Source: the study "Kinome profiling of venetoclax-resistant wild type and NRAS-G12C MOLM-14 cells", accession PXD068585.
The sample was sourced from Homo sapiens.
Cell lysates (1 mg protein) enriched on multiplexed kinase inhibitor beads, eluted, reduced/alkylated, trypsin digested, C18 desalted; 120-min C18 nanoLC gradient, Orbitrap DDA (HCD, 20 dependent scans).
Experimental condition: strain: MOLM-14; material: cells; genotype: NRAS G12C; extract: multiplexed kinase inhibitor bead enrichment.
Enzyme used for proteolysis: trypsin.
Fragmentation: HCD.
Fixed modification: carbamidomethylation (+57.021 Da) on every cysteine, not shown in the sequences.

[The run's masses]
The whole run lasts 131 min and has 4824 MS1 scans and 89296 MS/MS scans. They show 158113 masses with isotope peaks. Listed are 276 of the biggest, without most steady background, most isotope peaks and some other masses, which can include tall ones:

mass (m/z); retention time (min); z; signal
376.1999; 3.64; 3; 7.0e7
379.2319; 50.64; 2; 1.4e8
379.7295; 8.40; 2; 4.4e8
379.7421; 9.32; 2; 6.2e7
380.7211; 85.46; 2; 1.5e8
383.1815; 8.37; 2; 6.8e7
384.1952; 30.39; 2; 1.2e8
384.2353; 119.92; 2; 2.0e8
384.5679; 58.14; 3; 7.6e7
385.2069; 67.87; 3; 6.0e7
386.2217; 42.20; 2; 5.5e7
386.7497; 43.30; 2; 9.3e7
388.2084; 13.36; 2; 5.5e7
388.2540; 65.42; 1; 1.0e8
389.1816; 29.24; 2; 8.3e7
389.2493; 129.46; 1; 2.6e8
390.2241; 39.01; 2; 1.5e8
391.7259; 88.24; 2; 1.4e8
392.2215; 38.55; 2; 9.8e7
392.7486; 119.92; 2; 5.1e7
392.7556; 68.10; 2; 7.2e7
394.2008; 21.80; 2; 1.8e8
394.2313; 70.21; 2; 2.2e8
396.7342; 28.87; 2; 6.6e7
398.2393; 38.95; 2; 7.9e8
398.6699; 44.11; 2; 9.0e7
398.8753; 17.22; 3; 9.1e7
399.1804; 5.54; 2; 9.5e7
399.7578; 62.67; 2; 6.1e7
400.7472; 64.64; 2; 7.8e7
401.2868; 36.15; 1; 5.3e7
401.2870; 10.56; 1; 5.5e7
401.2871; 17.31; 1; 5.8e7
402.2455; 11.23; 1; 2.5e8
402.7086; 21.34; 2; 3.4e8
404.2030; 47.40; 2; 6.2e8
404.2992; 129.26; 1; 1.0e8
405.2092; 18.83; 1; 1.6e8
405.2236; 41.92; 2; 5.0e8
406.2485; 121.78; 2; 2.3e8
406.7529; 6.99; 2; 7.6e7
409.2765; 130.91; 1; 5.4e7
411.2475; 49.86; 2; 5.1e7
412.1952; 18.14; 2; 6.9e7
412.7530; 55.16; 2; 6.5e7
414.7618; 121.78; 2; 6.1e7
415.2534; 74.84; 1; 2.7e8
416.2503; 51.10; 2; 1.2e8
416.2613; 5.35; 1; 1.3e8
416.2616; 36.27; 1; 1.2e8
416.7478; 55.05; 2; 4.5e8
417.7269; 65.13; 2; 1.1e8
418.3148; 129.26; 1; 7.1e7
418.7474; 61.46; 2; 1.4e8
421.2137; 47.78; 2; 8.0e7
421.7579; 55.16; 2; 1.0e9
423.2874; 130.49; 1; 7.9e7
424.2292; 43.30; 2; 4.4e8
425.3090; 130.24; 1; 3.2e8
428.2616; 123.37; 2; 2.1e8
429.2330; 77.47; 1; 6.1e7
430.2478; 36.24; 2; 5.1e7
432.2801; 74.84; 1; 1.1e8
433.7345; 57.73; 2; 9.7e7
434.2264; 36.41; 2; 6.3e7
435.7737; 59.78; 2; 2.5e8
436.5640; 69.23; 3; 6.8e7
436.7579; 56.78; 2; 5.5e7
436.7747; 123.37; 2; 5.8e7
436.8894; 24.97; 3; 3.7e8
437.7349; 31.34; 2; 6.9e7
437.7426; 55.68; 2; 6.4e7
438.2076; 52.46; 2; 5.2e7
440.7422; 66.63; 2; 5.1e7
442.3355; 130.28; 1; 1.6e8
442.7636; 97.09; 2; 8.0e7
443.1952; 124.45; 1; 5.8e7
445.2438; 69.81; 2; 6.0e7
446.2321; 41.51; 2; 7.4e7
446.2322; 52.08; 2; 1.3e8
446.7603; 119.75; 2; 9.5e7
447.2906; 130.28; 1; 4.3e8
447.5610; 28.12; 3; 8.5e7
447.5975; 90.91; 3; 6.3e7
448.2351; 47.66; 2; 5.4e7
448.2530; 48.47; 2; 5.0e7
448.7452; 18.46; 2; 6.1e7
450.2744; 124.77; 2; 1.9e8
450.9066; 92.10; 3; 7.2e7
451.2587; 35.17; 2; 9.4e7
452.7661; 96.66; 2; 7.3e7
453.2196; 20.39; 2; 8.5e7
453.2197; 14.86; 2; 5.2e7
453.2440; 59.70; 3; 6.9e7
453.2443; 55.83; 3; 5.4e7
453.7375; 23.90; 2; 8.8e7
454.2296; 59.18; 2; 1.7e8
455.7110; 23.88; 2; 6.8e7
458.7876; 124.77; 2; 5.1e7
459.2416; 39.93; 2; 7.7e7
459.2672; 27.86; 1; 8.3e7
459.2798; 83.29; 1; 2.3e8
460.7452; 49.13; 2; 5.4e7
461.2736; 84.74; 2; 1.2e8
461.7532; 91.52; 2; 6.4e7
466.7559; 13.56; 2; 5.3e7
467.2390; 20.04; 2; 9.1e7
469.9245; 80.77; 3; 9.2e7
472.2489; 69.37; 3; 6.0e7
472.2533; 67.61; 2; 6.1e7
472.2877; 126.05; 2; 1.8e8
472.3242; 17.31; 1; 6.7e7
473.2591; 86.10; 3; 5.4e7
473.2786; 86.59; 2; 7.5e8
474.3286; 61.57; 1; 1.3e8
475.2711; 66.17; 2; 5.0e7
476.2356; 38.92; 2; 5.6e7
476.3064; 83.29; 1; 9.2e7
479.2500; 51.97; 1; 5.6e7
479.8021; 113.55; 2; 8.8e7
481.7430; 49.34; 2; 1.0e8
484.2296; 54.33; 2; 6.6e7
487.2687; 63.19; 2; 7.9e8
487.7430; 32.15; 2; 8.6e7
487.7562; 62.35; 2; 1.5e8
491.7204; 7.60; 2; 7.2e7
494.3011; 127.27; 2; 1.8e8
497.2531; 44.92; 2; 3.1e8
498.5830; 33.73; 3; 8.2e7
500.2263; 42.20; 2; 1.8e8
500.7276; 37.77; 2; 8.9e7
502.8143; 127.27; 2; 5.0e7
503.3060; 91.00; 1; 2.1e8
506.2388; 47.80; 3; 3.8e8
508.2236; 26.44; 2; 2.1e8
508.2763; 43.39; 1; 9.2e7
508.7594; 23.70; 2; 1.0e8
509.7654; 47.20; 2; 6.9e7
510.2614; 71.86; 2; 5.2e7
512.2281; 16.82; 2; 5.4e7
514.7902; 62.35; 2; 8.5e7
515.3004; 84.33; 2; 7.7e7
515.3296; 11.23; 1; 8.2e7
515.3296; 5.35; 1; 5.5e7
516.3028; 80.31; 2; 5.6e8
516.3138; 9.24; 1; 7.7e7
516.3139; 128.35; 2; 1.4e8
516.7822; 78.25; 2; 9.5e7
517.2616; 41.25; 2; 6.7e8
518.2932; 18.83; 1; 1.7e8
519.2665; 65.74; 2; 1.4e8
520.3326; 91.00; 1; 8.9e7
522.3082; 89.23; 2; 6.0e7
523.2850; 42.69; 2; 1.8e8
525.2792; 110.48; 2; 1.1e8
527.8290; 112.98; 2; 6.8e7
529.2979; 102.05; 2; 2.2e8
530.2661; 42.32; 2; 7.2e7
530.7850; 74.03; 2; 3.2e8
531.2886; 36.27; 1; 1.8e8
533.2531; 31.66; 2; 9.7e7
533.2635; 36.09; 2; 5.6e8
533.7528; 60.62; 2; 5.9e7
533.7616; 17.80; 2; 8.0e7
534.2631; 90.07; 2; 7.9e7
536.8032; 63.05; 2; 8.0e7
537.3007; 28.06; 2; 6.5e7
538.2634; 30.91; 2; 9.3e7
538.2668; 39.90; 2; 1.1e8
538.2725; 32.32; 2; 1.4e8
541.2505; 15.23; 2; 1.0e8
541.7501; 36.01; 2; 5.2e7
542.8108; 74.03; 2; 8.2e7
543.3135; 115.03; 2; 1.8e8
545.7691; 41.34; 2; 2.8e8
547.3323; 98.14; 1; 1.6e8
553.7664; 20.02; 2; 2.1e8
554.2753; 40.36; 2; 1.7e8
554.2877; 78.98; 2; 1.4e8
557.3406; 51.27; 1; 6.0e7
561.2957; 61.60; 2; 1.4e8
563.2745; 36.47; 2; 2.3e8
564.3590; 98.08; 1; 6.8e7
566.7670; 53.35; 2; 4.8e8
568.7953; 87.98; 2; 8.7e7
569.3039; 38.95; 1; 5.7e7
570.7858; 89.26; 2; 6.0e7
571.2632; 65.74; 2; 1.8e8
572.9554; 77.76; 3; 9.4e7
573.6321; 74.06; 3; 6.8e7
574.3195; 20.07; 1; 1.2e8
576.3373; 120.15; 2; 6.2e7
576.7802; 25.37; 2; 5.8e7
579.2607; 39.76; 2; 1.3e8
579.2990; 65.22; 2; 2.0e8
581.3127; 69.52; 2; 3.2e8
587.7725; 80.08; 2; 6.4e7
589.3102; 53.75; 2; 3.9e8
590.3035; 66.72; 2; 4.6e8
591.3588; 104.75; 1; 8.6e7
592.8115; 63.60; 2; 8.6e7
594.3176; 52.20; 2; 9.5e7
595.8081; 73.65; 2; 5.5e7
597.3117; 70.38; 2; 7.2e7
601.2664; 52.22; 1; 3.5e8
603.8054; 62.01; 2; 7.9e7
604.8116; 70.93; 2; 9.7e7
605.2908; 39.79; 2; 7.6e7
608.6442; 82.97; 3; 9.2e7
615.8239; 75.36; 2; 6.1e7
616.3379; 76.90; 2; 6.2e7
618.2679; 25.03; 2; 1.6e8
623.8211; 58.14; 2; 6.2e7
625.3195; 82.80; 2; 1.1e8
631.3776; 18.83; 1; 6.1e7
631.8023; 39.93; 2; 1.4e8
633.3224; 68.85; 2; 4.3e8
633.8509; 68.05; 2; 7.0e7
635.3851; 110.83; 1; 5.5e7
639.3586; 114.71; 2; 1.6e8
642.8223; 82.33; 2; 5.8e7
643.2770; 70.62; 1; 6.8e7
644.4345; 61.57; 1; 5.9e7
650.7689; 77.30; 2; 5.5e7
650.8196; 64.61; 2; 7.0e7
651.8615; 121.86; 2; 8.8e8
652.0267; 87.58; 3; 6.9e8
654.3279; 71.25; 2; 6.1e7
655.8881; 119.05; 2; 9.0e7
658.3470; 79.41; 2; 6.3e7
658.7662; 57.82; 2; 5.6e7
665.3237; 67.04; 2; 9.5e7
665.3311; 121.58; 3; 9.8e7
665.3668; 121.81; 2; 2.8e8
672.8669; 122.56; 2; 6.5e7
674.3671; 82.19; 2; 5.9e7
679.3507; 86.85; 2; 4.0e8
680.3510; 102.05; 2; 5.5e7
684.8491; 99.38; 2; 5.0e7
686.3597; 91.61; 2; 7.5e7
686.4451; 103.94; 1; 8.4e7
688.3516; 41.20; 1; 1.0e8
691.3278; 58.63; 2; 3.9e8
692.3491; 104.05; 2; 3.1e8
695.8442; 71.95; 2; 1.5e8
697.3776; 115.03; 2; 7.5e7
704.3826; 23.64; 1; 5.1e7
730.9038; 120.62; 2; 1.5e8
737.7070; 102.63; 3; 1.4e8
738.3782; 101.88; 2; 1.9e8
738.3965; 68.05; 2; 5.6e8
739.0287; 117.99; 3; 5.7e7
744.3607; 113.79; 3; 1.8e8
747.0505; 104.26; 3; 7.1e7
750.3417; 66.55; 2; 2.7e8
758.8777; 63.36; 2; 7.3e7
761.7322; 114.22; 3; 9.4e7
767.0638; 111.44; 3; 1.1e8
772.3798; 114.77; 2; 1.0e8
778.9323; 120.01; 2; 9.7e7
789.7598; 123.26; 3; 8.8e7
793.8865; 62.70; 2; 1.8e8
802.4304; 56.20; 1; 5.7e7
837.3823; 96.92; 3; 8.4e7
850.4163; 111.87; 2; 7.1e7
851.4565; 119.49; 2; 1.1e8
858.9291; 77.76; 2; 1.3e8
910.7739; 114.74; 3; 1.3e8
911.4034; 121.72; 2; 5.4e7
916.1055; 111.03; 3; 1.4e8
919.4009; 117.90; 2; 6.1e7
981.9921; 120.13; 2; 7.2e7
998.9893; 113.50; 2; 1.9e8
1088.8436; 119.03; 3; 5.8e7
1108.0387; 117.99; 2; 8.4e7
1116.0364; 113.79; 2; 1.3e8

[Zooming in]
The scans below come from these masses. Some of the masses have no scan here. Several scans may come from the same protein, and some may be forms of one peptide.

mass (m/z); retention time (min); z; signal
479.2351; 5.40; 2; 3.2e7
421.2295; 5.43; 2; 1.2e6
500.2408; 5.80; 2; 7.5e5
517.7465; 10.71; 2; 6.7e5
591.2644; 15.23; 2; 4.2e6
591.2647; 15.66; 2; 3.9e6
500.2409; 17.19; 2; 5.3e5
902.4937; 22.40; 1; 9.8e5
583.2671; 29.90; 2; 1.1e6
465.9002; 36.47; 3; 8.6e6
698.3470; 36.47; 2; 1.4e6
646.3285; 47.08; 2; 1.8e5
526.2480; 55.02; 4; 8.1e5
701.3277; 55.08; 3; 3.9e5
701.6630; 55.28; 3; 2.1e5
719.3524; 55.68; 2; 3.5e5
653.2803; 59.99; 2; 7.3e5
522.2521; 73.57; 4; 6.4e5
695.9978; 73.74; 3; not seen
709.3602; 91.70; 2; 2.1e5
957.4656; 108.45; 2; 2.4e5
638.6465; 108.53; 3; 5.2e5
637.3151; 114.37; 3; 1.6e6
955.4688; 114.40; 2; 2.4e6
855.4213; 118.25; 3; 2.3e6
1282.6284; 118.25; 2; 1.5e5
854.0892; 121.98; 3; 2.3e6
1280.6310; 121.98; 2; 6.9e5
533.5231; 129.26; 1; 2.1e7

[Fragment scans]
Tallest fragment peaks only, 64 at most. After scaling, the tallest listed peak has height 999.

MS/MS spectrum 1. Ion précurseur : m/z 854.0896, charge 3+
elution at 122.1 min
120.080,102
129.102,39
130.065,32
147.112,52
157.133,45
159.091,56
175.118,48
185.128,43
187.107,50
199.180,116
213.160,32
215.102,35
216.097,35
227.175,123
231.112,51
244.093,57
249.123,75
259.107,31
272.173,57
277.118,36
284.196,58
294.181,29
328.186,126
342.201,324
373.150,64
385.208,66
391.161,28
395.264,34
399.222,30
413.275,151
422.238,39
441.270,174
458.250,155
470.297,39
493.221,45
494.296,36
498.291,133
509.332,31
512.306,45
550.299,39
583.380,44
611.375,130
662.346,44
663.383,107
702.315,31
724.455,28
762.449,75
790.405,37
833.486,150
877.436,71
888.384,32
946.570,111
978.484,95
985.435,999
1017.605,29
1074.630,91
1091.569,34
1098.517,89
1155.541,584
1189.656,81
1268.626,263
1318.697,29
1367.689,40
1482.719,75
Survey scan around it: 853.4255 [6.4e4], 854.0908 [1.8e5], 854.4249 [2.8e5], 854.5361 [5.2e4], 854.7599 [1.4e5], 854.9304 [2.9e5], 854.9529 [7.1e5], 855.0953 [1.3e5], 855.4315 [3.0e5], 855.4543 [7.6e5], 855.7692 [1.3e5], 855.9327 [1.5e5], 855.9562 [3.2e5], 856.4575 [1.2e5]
Annotation:
y1	175.12
y6	662.35
y7	790.41
y8	877.44
y9	978.48
y10	1091.57
b2	185.13
a2	157.13
Imm-W	159.09
Plausible peptides:
- AISPDSPISQSWAEITSQTEGLSR, probability 0.90
From: Tyrosine-protein kinase Fes/Fps (FES, P07332)
Likely interfering peptide: ILDVIGLPGEEDWPR [z=2] - b2 227.18, y2 272.17, b3 342.20, b4 441.27, y3 458.25, b6 611.38, y5 702.32, b7 724.46, y7 888.38, y8 985.44, y9 1098.52, y10 1155.54, y11 1268.63, y12 1367.69, y13 1482.72

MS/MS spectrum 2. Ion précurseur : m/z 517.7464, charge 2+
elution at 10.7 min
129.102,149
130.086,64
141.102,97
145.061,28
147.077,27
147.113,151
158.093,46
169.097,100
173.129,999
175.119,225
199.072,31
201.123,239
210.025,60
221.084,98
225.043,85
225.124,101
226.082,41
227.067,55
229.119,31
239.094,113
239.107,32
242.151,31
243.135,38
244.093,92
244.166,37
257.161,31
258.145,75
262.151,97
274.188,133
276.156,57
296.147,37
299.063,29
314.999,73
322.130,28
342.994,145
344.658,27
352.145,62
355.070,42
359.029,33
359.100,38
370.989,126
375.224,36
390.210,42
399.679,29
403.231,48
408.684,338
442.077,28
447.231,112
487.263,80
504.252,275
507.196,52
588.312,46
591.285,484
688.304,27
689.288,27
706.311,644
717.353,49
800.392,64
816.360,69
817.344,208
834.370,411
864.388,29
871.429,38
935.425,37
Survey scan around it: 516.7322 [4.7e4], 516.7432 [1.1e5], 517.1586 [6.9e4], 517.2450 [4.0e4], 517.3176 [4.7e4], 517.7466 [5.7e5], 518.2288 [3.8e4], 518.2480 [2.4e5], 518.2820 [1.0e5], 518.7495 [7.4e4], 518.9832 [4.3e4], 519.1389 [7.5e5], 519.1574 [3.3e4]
Annotation:
y1	175.12
y2	262.15
y3	390.21
y4	447.23
y5	504.25
y6	591.29
y6 2+	296.15
y7	706.31
y8	834.37
b2	201.12
y1-NH3	158.09
y7-H2O	688.30
y7-NH3	689.29
y7-H2O 2+	344.66
y8-H2O	816.36
y8-NH3	817.34
y8-H2O 2+	408.68
a2	173.13
int. SG	145.06
int. LQ	242.15
int. QD	244.09
Plausible peptides:
- SLQDSGGQSR, probability 0.99
From: Tyrosine-protein kinase Fes/Fps (FES, P07332)

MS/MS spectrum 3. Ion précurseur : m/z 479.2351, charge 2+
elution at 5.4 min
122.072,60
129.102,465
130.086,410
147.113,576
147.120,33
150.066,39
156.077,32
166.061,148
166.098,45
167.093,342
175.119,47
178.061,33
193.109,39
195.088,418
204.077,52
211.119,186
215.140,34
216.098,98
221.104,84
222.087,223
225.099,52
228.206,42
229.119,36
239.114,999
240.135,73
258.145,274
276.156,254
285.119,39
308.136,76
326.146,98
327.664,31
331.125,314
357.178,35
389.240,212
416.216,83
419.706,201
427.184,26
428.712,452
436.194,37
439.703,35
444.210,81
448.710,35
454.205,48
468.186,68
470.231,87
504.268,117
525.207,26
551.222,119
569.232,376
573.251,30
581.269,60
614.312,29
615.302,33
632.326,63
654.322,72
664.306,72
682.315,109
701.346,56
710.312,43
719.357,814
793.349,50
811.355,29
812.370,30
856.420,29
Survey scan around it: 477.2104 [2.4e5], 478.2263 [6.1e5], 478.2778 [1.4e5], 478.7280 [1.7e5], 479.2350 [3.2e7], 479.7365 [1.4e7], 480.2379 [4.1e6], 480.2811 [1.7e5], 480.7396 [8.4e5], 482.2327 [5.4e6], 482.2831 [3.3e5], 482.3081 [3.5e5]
Annotation:
y1	147.11
y2	276.16
y3	389.24
y4	504.27
y5	632.33
y6	719.36
y7	856.42
y7 2+	428.71
b2	239.11
b3	326.15
b4	454.21
b5	569.23
b5 2+	285.12
b6	682.32
b7	811.36
y1-H2O	129.10
y1-NH3	130.09
y2-H2O	258.15
y5-H2O	614.31
y5-NH3	615.30
y6-H2O	701.35
y7-H2O 2+	419.71
b2-H2O	221.10
b3-H2O	308.14
b4-H2O	436.19
b5-H2O	551.22
b6-H2O	664.31
b7-H2O	793.35
a2	211.12
a6	654.32
prec-H2O 2+	470.23
int. SQ	216.10
int. HS	225.10
int. DI	229.12
int. SQD	331.13
int. QDI	357.18
int. SQDI	444.21
int. HSQD	468.19
Plausible peptides:
- THSQDIEK, probability 0.99
From: Tyrosine-protein kinase Fes/Fps (FES, P07332)

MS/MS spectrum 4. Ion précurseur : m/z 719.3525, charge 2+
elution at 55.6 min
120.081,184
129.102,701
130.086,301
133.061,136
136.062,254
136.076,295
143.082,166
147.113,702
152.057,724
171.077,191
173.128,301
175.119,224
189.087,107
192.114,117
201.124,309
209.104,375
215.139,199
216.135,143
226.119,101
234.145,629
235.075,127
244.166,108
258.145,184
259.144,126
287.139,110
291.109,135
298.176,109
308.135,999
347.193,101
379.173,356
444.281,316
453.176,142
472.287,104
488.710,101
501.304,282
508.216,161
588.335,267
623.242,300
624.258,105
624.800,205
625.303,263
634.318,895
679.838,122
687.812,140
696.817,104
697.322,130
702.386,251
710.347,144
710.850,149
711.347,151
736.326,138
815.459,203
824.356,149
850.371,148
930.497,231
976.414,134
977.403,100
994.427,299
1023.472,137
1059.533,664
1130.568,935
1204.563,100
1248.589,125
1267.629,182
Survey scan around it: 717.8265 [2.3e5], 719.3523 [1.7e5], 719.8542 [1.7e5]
Annotation:
y1	147.11
y2	234.15
y4	444.28
y5	501.30
y6	588.34
y8	815.46
y9	930.50
y10	1059.53
y11	1130.57
y12	1267.63
y12 2+	634.32
b1	171.08
b2	308.14
b3	379.17
b4	508.22
b5	623.24
b6	736.33
b7	850.37
b9	994.43
b11	1204.56
y1-H2O	129.10
y1-NH3	130.09
y2-H2O	216.14
b2-NH3	291.11
b9-H2O	976.41
b9-NH3	977.40
b9-H2O 2+	488.71
a1	143.08
prec-H2O 2+	710.35
int. LS-CO	173.13
int. LS	201.12
int. HA	209.10
int. PLS	298.18
int. HAED	453.18
prec-H2O 2+ iso1	710.85
prec-H2O 2+ iso2	711.35
Plausible peptides:
- [Acetyl]-QHAEDLNSGPLSK, probability 0.90
From: Tyrosine-protein kinase Fes/Fps (FES, P07332)

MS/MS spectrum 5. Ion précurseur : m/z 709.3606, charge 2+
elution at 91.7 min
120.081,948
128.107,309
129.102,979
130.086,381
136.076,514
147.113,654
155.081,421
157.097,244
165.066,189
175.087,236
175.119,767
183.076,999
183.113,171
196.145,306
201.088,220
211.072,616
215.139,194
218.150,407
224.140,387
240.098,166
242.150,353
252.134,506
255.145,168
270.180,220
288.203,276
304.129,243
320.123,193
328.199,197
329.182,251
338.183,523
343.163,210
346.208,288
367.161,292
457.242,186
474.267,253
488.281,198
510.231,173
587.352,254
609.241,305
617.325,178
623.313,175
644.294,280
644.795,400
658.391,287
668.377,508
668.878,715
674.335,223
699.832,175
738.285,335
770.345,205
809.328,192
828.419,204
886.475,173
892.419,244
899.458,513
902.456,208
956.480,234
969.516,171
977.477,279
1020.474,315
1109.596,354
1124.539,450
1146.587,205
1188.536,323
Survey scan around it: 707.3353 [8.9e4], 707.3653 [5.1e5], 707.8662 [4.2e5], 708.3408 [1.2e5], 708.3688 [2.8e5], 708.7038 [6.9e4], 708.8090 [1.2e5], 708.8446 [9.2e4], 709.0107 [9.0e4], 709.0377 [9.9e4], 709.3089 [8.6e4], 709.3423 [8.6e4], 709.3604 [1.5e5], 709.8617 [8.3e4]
Annotation:
y1	175.12
y2	288.20
y4	488.28
y5	617.33
y7	892.42
y8	1020.47
b2	157.10
b3	270.18
y7-CH4SO	828.42
y8-CH4SO	956.48
a2	129.10
Plausible peptides:
- GVLQQM[Oxidation]QEAELR, probability 0.90
From: Tyrosine-protein kinase Fes/Fps (FES, P07332)

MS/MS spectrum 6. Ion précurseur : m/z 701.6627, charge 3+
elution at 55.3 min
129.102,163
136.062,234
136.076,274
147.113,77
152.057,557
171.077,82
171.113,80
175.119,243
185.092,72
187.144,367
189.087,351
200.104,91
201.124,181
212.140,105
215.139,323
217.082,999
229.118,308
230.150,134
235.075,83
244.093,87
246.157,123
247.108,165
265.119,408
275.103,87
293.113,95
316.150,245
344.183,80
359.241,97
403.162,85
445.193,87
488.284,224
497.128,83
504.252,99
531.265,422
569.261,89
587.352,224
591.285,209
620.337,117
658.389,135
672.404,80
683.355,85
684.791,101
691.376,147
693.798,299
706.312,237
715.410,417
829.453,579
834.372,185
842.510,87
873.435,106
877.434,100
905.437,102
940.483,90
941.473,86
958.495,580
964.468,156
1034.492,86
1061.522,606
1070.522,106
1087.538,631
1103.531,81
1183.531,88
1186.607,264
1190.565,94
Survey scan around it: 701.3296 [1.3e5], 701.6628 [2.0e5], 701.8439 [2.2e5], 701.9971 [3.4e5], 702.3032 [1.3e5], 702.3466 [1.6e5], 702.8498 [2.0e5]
Annotation:
y1	175.12
y5	504.25
y6	591.29
y7	706.31
y8	834.37
y10	1034.49
y17 2+	905.44
b2	293.11
y17-CH4SO 2+	873.44
b2-H2O	275.10
b4-H2O	403.16
b10-H2O 2+	569.26
a2	265.12
Imm-Y	136.08
Plausible peptides:
- EYAGLLHHM[Oxidation]SLQDSGGQSR selected as M+1, probability 0.90
From: Tyrosine-protein kinase Fes/Fps (FES, P07332)

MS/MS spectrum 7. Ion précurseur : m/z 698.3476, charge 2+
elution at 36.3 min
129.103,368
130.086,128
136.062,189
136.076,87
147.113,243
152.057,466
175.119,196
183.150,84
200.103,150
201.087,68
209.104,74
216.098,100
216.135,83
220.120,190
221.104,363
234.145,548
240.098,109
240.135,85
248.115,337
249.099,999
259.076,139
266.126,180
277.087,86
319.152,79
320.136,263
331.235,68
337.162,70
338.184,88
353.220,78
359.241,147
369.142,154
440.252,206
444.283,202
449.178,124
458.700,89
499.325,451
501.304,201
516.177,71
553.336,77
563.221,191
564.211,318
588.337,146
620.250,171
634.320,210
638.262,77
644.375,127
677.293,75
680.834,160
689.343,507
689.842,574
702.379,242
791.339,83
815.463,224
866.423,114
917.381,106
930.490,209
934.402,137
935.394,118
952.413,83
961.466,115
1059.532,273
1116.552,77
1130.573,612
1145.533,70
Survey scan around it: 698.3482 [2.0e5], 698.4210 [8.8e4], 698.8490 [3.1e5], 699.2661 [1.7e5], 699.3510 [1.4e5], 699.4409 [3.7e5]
Relative to scan 4, the neutral mass is about 42.01 Da lighter. Recurring here: scan 4's y4, y5, y6, y8, y9, y10, y11 and y12 2+. Moved by the same mass: scan 4's b2 to 266.13, b3 to 337.16, b9 to 952.41.
Annotation:
y1	147.11
y2	234.15
y4	444.28
y5	501.30
y6	588.34
y7	702.38
y8	815.46
y9	930.49
y10	1059.53
y11	1130.57
y12 2+	634.32
b2	266.13
b3	337.16
b9	952.41
y1-H2O	129.10
y1-NH3	130.09
y2-H2O	216.14
b2-H2O	248.12
b2-NH3	249.10
b3-H2O	319.15
b3-NH3	320.14
b4-NH3	449.18
b5-H2O	563.22
b5-NH3	564.21
b6-NH3	677.29
b7-NH3	791.34
b9-H2O	934.40
b9-NH3	935.39
b11-NH3	1145.53
prec-H2O 2+	689.34
int. AE	201.09
int. HA	209.10
prec-H2O 2+ iso1	689.84
Plausible peptides:
- QHAEDLNSGPLSK, probability 0.99
From: Tyrosine-protein kinase Fes/Fps (FES, P07332)

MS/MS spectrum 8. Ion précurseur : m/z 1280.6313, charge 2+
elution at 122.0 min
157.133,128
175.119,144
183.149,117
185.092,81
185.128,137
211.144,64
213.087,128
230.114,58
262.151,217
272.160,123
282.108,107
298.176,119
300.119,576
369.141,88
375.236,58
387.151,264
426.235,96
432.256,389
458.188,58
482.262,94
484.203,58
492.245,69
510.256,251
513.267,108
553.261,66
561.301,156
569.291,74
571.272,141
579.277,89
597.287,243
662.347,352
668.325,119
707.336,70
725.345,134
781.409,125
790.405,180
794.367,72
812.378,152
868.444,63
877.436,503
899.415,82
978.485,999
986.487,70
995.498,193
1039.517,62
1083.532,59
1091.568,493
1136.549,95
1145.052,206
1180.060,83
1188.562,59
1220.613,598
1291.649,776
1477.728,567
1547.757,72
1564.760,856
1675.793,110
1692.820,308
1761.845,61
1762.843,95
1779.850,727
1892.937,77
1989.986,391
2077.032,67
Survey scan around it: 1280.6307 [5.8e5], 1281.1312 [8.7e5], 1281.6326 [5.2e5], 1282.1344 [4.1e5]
Same neutral mass as scan 1, at another charge and at about the same time. Recurring here: that scan's b2, y1, y6, y7, y8, y9 and y10.
Annotation:
y1	175.12
y2	262.15
y3	375.24
y4	432.26
y5	561.30
y6	662.35
y7	790.41
y8	877.44
y9	978.49
y10	1091.57
y11	1220.61
y12	1291.65
y13	1477.73
y14	1564.76
y15	1692.82
y16	1779.85
y17	1892.94
y18	1989.99
y18 2+	995.50
y19	2077.03
y21 2+	1145.05
y22 2+	1188.56
b2	185.13
b3	272.16
b6	571.27
b7	668.33
b8	781.41
b9	868.44
b11	1083.53
y15-NH3	1675.79
y16-H2O	1761.85
y18-H2O 2+	986.49
y21-NH3 2+	1136.55
y22-NH3 2+	1180.06
b6-H2O	553.26
a2	157.13
int. PI-CO	183.15
int. SP	185.09
int. PI	211.14
int. PD	213.09
int. QT	230.11
int. SPD-H2O	282.11
int. ISP	298.18
int. SPD	300.12
int. SPDS	387.15
int. PISQ	426.24
int. PDSPI	510.26
int. PISQS	513.27
int. PDSPIS	597.29
y16-H2O iso1	1762.84
Plausible peptides:
- AISPDSPISQSWAEITSQTEGLSR, probability 0.99
From: Tyrosine-protein kinase Fes/Fps (FES, P07332)

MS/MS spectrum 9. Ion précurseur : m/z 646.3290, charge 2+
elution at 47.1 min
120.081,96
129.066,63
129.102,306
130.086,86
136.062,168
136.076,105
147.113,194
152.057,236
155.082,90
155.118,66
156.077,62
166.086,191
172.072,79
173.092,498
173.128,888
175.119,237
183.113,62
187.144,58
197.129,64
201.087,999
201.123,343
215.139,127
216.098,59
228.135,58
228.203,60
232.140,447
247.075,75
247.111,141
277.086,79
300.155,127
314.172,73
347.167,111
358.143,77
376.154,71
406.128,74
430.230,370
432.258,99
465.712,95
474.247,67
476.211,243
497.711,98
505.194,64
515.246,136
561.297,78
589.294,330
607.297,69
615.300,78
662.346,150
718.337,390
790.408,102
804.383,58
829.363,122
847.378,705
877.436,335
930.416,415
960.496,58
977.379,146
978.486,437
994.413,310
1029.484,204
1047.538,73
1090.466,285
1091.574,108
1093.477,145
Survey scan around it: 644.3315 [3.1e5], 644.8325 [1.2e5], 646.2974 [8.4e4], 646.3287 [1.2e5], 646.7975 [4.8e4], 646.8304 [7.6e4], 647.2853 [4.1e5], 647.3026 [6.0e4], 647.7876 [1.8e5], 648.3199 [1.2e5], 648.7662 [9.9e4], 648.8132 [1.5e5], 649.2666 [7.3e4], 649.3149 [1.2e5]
Against scan 1, the neutral mass is about 1268.60 Da lighter. Shared peaks include scan 1's y1, y6, y7, y8, y9 and y10.
Annotation:
y1	175.12
y4	432.26
y5	561.30
y6	662.35
y7	790.41
y8	877.44
y9	978.49
y10	1091.57
b2	201.09
b3	314.17
a2	173.09
int. EGL	300.16
int. ITSQ	430.23
Plausible peptides:
- AEITSQTEGLSR, probability 0.99
From: Tyrosine-protein kinase Fes/Fps (FES, P07332)

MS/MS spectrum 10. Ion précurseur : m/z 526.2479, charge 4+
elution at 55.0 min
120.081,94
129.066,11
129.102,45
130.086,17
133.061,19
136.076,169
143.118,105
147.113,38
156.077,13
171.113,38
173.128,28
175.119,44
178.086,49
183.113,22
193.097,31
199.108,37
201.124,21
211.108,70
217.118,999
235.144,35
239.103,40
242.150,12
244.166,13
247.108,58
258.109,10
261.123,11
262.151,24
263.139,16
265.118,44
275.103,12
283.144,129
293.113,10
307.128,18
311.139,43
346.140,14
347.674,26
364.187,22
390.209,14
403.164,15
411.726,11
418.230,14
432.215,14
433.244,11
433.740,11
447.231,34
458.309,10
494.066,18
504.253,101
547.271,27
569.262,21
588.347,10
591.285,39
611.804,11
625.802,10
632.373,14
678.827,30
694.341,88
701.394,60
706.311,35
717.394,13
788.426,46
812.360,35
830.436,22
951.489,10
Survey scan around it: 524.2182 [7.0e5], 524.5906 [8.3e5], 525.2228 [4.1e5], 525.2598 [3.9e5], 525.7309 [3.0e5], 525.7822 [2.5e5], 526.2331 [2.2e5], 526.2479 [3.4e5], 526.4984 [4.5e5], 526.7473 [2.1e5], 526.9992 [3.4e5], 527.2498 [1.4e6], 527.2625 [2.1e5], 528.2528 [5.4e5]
Against scan 2, the neutral mass is about 1067.48 Da heavier. Recurring here: that scan's y1, y2, y3, y4, y5, y6 and y7.
Annotation:
y1	175.12
y2	262.15
y3	390.21
y4	447.23
y5	504.25
y6	591.29
y7	706.31
b2	293.11
b2-H2O	275.10
b3-H2O	346.14
b4-H2O	403.16
b10-H2O 2+	569.26
b11-H2O 2+	625.80
a2	265.12
Imm-Y	136.08
Plausible peptides:
- EYAGLLHHM[Oxidation]SLQDSGGQSR, probability 0.90
From: Tyrosine-protein kinase Fes/Fps (FES, P07332)
Likely interfering peptide: VYAEVNSLR [z=2] - b2 263.14, y5 588.35, y6 717.39, y7 788.43, y8 951.49

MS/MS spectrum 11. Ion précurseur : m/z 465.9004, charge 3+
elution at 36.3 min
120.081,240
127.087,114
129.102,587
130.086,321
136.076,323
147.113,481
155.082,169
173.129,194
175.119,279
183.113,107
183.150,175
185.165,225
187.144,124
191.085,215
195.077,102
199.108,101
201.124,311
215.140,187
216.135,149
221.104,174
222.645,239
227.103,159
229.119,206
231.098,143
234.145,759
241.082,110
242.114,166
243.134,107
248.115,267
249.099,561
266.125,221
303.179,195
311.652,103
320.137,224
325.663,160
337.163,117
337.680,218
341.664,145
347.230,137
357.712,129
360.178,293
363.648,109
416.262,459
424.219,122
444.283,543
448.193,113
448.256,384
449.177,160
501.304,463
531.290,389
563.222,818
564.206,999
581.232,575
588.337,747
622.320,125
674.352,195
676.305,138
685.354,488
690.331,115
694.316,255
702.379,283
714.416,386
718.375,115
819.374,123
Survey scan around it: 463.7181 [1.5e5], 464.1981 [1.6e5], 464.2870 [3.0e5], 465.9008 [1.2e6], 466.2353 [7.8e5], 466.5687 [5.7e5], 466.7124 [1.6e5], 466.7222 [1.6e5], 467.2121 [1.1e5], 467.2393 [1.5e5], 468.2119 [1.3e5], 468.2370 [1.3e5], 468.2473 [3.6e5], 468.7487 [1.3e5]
The same neutral mass as scan 7, at another charge and at about the same time. Recurring here: scan 7's b2, b3, y1, y2, y4, y5, y6 and y7.
Annotation:
y1	147.11
y2	234.15
y3	347.23
y4	444.28
y4 2+	222.65
y5	501.30
y6	588.34
y7	702.38
b2	266.13
b3	337.16
b5	581.23
b6	694.32
y1-H2O	129.10
y1-NH3	130.09
y2-H2O	216.14
y7-NH3	685.35
b2-H2O	248.12
b2-NH3	249.10
b3-NH3	320.14
b4-NH3	449.18
b5-H2O	563.22
b5-NH3	564.21
b6-H2O	676.31
int. GP-CO	127.09
int. GP	155.08
int. LS-CO	173.13
int. LS-H2O	183.11
int. LS	201.12
int. DL	229.12
int. SGP	242.11
Plausible peptides:
- QHAEDLNSGPLSK, probability 0.99
From: Tyrosine-protein kinase Fes/Fps (FES, P07332)

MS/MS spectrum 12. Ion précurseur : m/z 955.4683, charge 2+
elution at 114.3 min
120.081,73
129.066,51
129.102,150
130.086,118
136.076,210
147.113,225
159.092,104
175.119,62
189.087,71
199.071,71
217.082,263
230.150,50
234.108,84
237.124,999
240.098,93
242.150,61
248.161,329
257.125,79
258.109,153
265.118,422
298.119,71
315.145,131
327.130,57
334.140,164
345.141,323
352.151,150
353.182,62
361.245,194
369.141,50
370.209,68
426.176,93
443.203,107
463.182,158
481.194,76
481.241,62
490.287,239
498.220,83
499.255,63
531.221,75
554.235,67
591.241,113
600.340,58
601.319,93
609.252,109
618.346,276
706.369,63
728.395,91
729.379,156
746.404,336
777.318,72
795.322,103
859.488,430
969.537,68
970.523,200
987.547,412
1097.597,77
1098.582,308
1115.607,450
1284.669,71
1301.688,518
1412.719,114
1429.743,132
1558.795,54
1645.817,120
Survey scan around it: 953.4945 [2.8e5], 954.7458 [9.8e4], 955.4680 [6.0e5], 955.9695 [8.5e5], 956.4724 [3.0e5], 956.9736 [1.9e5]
Annotation:
y1	147.11
y2	248.16
y3	361.25
y4	490.29
y5	618.35
y6	746.40
y7	859.49
y8	987.55
y9	1115.61
y10	1301.69
y11	1429.74
y12	1558.80
y13	1645.82
b2	265.12
b3	352.15
b4	481.19
b5	609.25
y1-H2O	129.10
y1-NH3	130.09
y2-H2O	230.15
y5-H2O	600.34
y5-NH3	601.32
y6-H2O	728.40
y6-NH3	729.38
y8-H2O	969.54
y8-NH3	970.52
y9-H2O	1097.60
y9-NH3	1098.58
y10-NH3	1284.67
y11-NH3	1412.72
y11-H2O 2+	706.37
b3-H2O	334.14
b4-H2O	463.18
b5-H2O	591.24
b6-H2O	777.32
a2	237.12
int. SE-CO	189.09
int. SE-H2O	199.07
int. SE	217.08
int. EQ-H2O	240.10
int. QL	242.15
int. QQ	257.13
int. EQ	258.11
int. QW	315.15
int. SEQ-H2O	327.13
int. SEQ	345.14
int. QQL	370.21
int. QWQ	443.20
int. LQQE	499.26
int. SEQW	531.22
Imm-Y	136.08
Imm-W	159.09
Plausible peptides:
- TYSEQWQQLQQELTK, probability 0.99
From: Tyrosine-protein kinase Fes/Fps (FES, P07332)

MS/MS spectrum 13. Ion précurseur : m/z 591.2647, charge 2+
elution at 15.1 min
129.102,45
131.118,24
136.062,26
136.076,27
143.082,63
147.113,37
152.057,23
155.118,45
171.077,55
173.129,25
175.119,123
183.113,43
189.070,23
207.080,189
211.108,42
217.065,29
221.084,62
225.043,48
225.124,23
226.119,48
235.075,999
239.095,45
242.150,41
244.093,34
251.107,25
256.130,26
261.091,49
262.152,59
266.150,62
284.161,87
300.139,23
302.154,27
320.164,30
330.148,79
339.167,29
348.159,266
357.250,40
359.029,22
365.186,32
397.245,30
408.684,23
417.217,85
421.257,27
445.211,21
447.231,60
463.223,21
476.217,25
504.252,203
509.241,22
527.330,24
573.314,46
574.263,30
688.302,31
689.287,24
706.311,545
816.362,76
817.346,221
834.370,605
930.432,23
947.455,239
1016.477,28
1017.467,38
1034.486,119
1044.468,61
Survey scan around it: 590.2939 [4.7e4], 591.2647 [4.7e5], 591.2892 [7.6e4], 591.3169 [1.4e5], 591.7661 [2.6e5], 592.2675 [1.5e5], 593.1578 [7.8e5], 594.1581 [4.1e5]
Against scan 10, the neutral mass is about 920.45 Da lighter. Recurring here: that scan's y1, y2, y4, y5 and y7.
Annotation:
y1	175.12
y2	262.15
y4	447.23
y5	504.25
y7	706.31
y8	834.37
y9	947.46
y10	1034.49
b2	235.08
b3	348.16
b4	476.22
y6-NH3	574.26
y7-H2O	688.30
y7-NH3	689.29
y8-H2O	816.36
y8-NH3	817.35
y8-H2O 2+	408.68
y9-NH3	930.43
y10-H2O	1016.48
y10-NH3	1017.47
b2-CH4SO	171.08
b2-H2O	217.07
b3-CH4SO	284.16
b3-H2O	330.15
a2	207.08
a3	320.16
int. LQ	242.15
int. QD	244.09
Plausible peptides:
- M[Oxidation]SLQDSGGQSR, probability 0.99
From: Tyrosine-protein kinase Fes/Fps (FES, P07332)

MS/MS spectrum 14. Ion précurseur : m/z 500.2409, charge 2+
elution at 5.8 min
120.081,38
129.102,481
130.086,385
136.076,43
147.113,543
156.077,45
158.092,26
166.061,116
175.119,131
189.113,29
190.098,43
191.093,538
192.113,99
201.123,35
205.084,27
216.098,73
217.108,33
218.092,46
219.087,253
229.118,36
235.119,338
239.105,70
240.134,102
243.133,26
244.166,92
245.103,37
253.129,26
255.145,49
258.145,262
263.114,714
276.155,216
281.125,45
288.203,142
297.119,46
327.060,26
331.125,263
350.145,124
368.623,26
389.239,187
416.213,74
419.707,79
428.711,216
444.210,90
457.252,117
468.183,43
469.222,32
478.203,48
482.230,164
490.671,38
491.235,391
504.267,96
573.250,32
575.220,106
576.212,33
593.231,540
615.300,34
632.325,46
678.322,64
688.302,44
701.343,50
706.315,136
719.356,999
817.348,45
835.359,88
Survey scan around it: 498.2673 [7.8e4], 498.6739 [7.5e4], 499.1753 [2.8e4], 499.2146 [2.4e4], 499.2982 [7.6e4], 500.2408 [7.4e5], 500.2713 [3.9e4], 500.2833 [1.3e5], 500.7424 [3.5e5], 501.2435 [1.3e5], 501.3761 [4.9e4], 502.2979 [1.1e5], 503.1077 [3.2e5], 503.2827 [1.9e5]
Compared with scan 3, this peptide measures about 42.01 Da heavier. The peaks in common include that scan's y1, y2, y3, y4, y5, y6 and y7 2+. Moved by the same mass: that scan's b2 to 281.13.
Annotation:
y1	147.11
y2	276.16
y3	389.24
y4	504.27
y5	632.33
y6	719.36
y7 2+	428.71
b2	281.13
y1-H2O	129.10
y1-NH3	130.09
y2-H2O	258.15
y5-NH3	615.30
y6-H2O	701.34
y7-H2O 2+	419.71
b2-H2O	263.11
b3-H2O	350.15
b4-H2O	478.20
b5-H2O	593.23
b5-H2O 2+	297.12
b6-H2O	706.32
b7-H2O	835.36
a2	253.13
prec-H2O 2+	491.24
int. DI-CO	201.12
int. SQ	216.10
int. DI	229.12
int. IE	243.13
int. SQD	331.13
int. SQDI	444.21
int. HSQD	468.18
Plausible peptides:
- [Acetyl]-THSQDIEK, probability 0.90
From: Tyrosine-protein kinase Fes/Fps (FES, P07332)

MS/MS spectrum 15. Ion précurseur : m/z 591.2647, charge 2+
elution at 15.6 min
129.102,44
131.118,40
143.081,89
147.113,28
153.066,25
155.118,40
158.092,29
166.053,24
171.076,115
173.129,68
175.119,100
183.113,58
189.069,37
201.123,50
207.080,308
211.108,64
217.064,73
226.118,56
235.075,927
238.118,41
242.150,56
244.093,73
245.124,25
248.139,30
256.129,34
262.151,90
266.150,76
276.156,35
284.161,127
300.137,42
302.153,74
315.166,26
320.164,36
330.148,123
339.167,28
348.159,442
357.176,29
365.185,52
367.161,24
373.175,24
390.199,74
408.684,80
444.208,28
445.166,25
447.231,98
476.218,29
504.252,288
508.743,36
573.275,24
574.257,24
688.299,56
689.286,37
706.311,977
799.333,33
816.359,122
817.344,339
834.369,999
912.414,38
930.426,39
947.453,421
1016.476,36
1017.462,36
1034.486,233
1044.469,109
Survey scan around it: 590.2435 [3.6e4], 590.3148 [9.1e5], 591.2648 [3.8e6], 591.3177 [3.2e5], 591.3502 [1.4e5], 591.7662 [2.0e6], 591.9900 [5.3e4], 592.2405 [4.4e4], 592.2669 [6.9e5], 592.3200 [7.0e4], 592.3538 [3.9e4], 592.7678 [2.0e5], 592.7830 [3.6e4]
Same precursor as scan 13. Shared peaks include scan 13's y1, y2, y4, y5, y7, y8, y9 and y10.
Annotation:
y1	175.12
y2	262.15
y4	447.23
y5	504.25
y7	706.31
y8	834.37
y9	947.45
y10	1034.49
b2	235.08
b3	348.16
b4	476.22
y1-NH3	158.09
y2-NH3	245.12
y6-H2O	573.28
y6-NH3	574.26
y7-H2O	688.30
y7-NH3	689.29
y8-H2O	816.36
y8-NH3	817.34
y8-H2O 2+	408.68
y9-NH3	930.43
y10-H2O	1016.48
y10-NH3	1017.46
y10-H2O 2+	508.74
b2-CH4SO	171.08
b2-H2O	217.06
b3-CH4SO	284.16
b3-H2O	330.15
a2	207.08
a3	320.16
int. SL-CO	173.13
int. SL-H2O	183.11
int. SL	201.12
int. LQ	242.15
int. QD	244.09
int. LQD	357.18
int. SLQD	444.21
Plausible peptides:
- M[Oxidation]SLQDSGGQSR, probability 0.99
From: Tyrosine-protein kinase Fes/Fps (FES, P07332)

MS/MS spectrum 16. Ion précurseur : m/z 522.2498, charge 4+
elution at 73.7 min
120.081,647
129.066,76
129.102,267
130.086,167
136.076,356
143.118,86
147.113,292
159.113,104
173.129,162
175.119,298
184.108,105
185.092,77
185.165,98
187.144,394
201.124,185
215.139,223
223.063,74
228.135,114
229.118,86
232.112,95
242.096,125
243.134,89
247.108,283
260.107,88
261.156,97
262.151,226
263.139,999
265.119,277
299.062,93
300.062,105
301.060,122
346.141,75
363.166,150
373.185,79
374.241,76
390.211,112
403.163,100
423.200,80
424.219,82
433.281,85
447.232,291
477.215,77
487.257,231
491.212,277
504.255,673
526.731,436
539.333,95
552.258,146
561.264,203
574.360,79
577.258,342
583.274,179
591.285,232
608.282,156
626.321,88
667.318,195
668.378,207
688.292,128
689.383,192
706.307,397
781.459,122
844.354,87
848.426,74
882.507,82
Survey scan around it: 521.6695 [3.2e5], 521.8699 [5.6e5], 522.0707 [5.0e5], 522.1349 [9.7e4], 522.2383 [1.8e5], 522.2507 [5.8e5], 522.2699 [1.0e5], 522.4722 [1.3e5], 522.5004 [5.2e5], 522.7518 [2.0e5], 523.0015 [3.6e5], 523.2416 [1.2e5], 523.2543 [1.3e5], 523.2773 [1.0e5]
Relative to scan 10, the neutral mass is about 15.99 Da lighter. The peaks in common include that scan's y1, y2, y3, y4, y5, y6 and y7.
Annotation:
y1	175.12
y2	262.15
y3	390.21
y4	447.23
y5	504.26
y6	591.29
y7	706.31
y11 2+	583.27
y3-NH3	373.19
b3-H2O	346.14
b4-H2O	403.16
b10-H2O 2+	561.26
a2	265.12
Imm-Y	136.08
Plausible peptides:
- EYAGLLHHMSLQDSGGQSR, probability 0.90
From: Tyrosine-protein kinase Fes/Fps (FES, P07332)

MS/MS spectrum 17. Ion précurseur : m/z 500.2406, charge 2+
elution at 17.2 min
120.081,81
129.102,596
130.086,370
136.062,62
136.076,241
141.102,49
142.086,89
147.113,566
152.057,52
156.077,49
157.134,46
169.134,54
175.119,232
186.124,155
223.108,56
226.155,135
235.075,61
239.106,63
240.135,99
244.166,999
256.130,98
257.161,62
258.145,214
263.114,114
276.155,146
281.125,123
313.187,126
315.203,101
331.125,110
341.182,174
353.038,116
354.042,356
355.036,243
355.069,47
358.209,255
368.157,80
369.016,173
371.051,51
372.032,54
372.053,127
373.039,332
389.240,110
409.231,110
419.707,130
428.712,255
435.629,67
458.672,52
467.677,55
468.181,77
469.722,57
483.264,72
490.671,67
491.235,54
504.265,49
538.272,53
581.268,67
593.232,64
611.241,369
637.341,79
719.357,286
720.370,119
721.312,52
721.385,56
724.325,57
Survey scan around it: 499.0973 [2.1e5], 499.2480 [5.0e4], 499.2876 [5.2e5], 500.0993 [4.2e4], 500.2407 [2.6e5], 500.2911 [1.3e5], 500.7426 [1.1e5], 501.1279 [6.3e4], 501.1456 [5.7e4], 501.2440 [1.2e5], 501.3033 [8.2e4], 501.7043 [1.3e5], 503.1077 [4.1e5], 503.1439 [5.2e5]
The same precursor as scan 14, but 11 min later. Shared peaks include scan 14's b2, y1, y2, y3, y4, y6 and y7 2+.
Annotation:
y1	147.11
y2	276.16
y3	389.24
y4	504.27
y6	719.36
y7 2+	428.71
b2	281.13
b3	368.16
b5	611.24
b6	724.33
y1-H2O	129.10
y1-NH3	130.09
y2-H2O	258.15
y7-H2O 2+	419.71
b2-H2O	263.11
b5-H2O	593.23
prec-H2O 2+	491.24
int. SQD	331.13
int. HSQD	468.18
Plausible peptides:
- [Acetyl]-THSQDIEK, probability 0.90
From: Tyrosine-protein kinase Fes/Fps (FES, P07332)

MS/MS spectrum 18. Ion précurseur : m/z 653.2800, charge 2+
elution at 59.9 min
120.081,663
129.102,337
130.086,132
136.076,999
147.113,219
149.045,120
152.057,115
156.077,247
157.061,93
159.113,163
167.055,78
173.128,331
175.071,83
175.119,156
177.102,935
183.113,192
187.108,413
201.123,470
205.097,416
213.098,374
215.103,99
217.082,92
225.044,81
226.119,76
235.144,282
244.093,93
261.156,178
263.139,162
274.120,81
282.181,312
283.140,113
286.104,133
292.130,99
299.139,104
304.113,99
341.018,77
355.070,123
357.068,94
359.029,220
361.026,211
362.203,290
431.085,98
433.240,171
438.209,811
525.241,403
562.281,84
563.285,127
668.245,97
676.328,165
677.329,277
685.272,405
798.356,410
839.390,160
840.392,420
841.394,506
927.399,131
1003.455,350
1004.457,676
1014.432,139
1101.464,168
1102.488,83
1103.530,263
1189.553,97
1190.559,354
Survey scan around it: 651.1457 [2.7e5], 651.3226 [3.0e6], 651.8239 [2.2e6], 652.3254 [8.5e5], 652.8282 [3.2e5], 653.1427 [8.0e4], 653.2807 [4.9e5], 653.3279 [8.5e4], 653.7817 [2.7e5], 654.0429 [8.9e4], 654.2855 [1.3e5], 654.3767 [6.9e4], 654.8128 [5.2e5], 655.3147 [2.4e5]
Annotation:
y1	156.08
y2	213.10
y4	438.21
y5	525.24
y6	685.27
y7	798.36
y8	927.40
y9	1014.43
y10	1101.46
b2	205.10
b3	292.13
y6-NH3	668.25
b3-H2O	274.12
a2	177.10
int. PQG	283.14
int. SSE-H2O	286.10
int. SSE	304.11
Imm-F	120.08
Plausible peptides:
- GFSSELCSPQGH, probability 0.99
From: Tyrosine-protein kinase Fes/Fps (FES, P07332)

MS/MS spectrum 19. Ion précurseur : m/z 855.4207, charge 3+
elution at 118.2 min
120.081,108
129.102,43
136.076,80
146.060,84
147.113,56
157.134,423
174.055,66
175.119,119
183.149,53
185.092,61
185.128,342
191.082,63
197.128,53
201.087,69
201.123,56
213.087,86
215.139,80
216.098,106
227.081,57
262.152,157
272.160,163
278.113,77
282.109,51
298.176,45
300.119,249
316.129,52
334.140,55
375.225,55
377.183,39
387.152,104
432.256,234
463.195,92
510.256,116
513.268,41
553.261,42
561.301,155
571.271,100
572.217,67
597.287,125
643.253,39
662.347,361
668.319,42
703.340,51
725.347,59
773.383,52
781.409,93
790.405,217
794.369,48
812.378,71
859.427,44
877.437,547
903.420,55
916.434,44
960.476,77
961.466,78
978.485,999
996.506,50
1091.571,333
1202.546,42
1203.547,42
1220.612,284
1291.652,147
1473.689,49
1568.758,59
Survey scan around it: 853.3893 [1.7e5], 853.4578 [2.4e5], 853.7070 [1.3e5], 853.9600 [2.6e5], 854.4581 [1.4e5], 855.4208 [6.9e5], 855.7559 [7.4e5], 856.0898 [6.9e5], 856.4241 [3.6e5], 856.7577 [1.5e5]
Against scan 8, this peptide measures about 3.99 Da heavier. The peaks in common include scan 8's y5, y6, y7, y8, y9, y10, y11 and y12. Shifted by that mass: scan 8's y14 to 1568.76.
Annotation:
y1	175.12
y2	262.15
y4	432.26
y5	561.30
y6	662.35
y7	790.41
y8	877.44
y9	978.49
y10	1091.57
y11	1220.61
y12	1291.65
y14	1568.76
b2	185.13
b3	272.16
b6	571.27
b7	668.32
b8	781.41
b10	996.51
b14	1473.69
y7-NH3	773.38
y8-H2O	859.43
y9-H2O	960.48
y9-NH3	961.47
b6-H2O	553.26
a2	157.13
int. SP	185.09
int. IT-H2O	197.13
int. AE	201.09
int. IS	201.12
int. PD	213.09
int. IT	215.14
int. SQ	216.10
int. SW[Trp->Kynurenin]	278.11
int. SPD-H2O	282.11
int. ISP	298.18
int. SPD	300.12
int. SPDS	387.15
int. PDSPI	510.26
int. PISQS	513.27
int. PDSPIS	597.29
int. PISQSW[Trp->Kynurenin]	703.34
Plausible peptides:
- AISPDSPISQSW[Trp->Kynurenin]AEITSQTEGLSR, probability 0.85
From: Tyrosine-protein kinase Fes/Fps (FES, P07332)

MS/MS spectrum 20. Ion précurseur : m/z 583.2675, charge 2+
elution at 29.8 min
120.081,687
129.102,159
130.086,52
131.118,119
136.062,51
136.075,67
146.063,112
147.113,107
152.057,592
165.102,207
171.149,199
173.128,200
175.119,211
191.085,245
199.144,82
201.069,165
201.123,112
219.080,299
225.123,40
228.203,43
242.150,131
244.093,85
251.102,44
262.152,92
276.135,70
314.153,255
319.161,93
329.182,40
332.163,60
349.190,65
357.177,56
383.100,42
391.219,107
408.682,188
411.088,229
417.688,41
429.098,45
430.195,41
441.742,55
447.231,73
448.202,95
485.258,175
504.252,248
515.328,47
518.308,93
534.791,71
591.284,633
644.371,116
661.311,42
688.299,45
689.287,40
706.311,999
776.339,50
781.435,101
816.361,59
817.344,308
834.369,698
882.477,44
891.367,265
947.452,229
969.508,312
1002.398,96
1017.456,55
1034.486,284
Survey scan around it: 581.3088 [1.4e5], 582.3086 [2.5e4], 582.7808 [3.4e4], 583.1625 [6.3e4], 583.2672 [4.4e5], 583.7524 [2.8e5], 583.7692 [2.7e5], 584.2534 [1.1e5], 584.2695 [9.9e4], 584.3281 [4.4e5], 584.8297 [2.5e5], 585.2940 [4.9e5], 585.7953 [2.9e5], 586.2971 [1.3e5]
Compared with scan 13, the neutral mass is about 15.99 Da lighter. The peaks in common include that scan's y1, y2, y4, y5, y7, y8, y9 and y10. Moved by the same mass: scan 13's b2 to 219.08, b3 to 332.16.
Annotation:
y1	175.12
y2	262.15
y4	447.23
y5	504.25
y6	591.28
y7	706.31
y8	834.37
y8 2+	417.69
y9	947.45
y10	1034.49
b2	219.08
b3	332.16
y7-H2O	688.30
y7-NH3	689.29
y8-H2O	816.36
y8-NH3	817.34
y8-H2O 2+	408.68
y10-NH3	1017.46
b2-H2O	201.07
b3-H2O	314.15
a2	191.09
int. SL-CO	173.13
int. SL	201.12
int. LQ	242.15
int. QD	244.09
int. SLQ	329.18
int. LQD	357.18
Plausible peptides:
- MSLQDSGGQSR, probability 0.99
From: Tyrosine-protein kinase Fes/Fps (FES, P07332)

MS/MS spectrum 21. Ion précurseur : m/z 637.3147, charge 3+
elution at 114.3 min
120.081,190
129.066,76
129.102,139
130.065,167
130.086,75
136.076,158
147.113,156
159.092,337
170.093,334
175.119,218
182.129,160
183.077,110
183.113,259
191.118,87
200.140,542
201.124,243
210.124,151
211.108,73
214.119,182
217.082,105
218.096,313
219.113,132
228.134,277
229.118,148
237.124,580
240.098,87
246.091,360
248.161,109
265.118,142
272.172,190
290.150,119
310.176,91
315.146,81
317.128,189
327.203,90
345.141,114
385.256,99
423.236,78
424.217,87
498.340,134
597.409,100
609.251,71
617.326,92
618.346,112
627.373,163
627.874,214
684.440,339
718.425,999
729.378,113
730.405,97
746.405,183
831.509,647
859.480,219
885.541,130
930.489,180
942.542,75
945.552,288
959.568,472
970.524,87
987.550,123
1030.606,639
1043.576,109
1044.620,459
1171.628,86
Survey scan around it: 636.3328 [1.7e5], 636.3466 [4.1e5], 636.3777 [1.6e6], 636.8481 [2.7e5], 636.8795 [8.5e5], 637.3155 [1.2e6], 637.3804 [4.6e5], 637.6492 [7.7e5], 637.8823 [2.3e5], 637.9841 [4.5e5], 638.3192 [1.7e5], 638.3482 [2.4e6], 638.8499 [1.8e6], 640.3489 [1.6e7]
The same neutral mass as scan 12, at another charge and at about the same time. The peaks in common include scan 12's b2, b5, y1, y2, y5, y6 and y8.
Annotation:
y1	147.11
y2	248.16
y5	618.35
y6	746.41
y8	987.55
b2	265.12
b5	609.25
y1-H2O	129.10
y1-NH3	130.09
y6-NH3	729.38
y8-NH3	970.52
a2	237.12
Imm-Y	136.08
Imm-W	159.09
Plausible peptides:
- TYSEQWQQLQQELTK, probability 0.99
From: Tyrosine-protein kinase Fes/Fps (FES, P07332)
Likely interfering peptide: EVLAELEALER [z=2] - y1 175.12, b2 229.12, y5 617.33, y6 730.41, y8 930.49, y9 1043.58

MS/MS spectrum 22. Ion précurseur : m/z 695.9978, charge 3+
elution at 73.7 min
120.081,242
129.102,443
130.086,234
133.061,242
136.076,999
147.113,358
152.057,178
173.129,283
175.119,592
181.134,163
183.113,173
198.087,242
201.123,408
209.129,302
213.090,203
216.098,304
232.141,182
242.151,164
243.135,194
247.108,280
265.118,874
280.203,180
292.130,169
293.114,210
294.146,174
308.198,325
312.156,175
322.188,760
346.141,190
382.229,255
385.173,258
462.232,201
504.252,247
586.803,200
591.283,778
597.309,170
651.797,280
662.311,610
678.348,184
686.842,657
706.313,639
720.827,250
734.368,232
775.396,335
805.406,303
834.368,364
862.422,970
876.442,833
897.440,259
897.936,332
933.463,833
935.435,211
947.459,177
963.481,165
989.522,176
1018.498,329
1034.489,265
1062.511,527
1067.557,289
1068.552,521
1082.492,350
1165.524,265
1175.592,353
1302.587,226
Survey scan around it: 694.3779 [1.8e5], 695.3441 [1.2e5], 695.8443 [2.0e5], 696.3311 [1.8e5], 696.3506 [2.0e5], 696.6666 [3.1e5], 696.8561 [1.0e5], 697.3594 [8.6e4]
The same neutral mass as scan 16, at another charge and at about the same time. The peaks in common include scan 16's y1, y5, y6 and y7.
Annotation:
y1	175.12
y5	504.25
y6	591.28
y7	706.31
y8	834.37
y9	947.46
y10	1034.49
y11	1165.52
y12	1302.59
y12 2+	651.80
y17 2+	897.44
b2	293.11
b3-H2O	346.14
a2	265.12
int. AGL	242.15
int. YAG	292.13
Imm-Y	136.08
y17 2+ iso1	897.94
Plausible peptides:
- EYAGLLHHMSLQDSGGQSR, probability 0.99
From: Tyrosine-protein kinase Fes/Fps (FES, P07332)
Likely interfering peptide: QSLEASLAETEGR [z=2] - b2 216.10, y2 232.14, y4 462.23, y6 662.31, y7 775.40, y8 862.42, y9 933.46, y10 1062.51, y11 1175.59

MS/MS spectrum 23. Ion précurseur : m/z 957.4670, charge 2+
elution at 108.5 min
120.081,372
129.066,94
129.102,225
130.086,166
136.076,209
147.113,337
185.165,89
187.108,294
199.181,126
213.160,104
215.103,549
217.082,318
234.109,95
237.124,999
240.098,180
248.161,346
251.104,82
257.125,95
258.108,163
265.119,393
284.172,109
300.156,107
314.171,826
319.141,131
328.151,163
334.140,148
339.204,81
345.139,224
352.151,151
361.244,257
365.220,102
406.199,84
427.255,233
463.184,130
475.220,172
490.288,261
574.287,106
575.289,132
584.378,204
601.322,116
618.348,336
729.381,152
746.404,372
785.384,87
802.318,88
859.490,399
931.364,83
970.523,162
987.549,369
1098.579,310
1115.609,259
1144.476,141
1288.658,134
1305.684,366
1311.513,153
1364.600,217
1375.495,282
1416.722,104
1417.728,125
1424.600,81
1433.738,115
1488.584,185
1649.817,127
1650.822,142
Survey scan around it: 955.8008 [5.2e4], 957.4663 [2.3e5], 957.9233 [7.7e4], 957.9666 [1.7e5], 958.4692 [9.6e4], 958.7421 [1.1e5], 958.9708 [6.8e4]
Relative to scan 21, the neutral mass is about 4.00 Da heavier. The peaks in common include scan 21's b2, y1, y2, y5, y6 and y8.
Annotation:
y1	147.11
y2	248.16
y3	361.24
y4	490.29
y5	618.35
y6	746.40
y7	859.49
y8	987.55
y9	1115.61
y10	1305.68
y11	1433.74
y13	1649.82
b2	265.12
b3	352.15
y1-H2O	129.10
y1-NH3	130.09
y5-NH3	601.32
y6-NH3	729.38
y8-NH3	970.52
y9-NH3	1098.58
y10-NH3	1288.66
y11-NH3	1416.72
b3-H2O	334.14
b4-H2O	463.18
a2	237.12
int. SE	217.08
int. EQ-H2O	240.10
int. YS	251.10
int. QQ	257.13
int. EQ	258.11
int. QW[Trp->Kynurenin]	319.14
int. SEQ	345.14
Imm-Y	136.08
y11-NH3 iso1	1417.73
y13 iso1	1650.82
Plausible peptides:
- TYSEQW[Trp->Kynurenin]QQLQQELTK, probability 0.90
From: Tyrosine-protein kinase Fes/Fps (FES, P07332)

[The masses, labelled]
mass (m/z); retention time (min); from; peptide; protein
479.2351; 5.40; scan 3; THSQDIEK; FES
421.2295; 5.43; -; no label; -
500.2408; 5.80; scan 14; [Acetyl]-THSQDIEK; FES
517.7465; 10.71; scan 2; SLQDSGGQSR; FES
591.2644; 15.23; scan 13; M[Oxidation]SLQDSGGQSR; FES
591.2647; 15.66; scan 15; M[Oxidation]SLQDSGGQSR; FES
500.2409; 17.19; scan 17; [Acetyl]-THSQDIEK; FES
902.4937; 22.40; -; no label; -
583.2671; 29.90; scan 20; MSLQDSGGQSR; FES
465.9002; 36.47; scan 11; QHAEDLNSGPLSK; FES
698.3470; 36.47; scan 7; QHAEDLNSGPLSK; FES
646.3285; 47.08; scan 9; AEITSQTEGLSR; FES
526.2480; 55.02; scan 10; EYAGLLHHM[Oxidation]SLQDSGGQSR; FES
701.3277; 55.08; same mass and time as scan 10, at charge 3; EYAGLLHHM[Oxidation]SLQDSGGQSR; FES
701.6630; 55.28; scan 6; EYAGLLHHM[Oxidation]SLQDSGGQSR selected as M+1; FES
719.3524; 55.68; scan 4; [Acetyl]-QHAEDLNSGPLSK; FES
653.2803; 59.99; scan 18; GFSSELCSPQGH; FES
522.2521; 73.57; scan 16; EYAGLLHHMSLQDSGGQSR; FES
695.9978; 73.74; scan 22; EYAGLLHHMSLQDSGGQSR; FES
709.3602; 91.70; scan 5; GVLQQM[Oxidation]QEAELR; FES
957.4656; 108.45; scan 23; TYSEQW[Trp->Kynurenin]QQLQQELTK; FES
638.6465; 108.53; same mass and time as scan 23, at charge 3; TYSEQW[Trp->Kynurenin]QQLQQELTK; FES
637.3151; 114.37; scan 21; TYSEQWQQLQQELTK; FES
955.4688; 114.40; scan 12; TYSEQWQQLQQELTK; FES
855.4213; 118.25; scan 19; AISPDSPISQSW[Trp->Kynurenin]AEITSQTEGLSR; FES
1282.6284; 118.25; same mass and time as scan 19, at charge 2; AISPDSPISQSW[Trp->Kynurenin]AEITSQTEGLSR; FES
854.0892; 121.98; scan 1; AISPDSPISQSWAEITSQTEGLSR; FES
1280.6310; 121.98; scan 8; AISPDSPISQSWAEITSQTEGLSR; FES
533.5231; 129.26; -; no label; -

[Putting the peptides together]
- Scans 1, 2, 3, 4, 5, 6, 7, 8, 9, 10, 11, 12, 13, 14, 15, 16, 17, 18, 19, 20, 21, 22 and 23: 10 peptides of Tyrosine-protein kinase Fes/Fps (FES, P07332). These scans cover residues 2-25, 43-85, 89-101 and 115-137 of its 822 residues.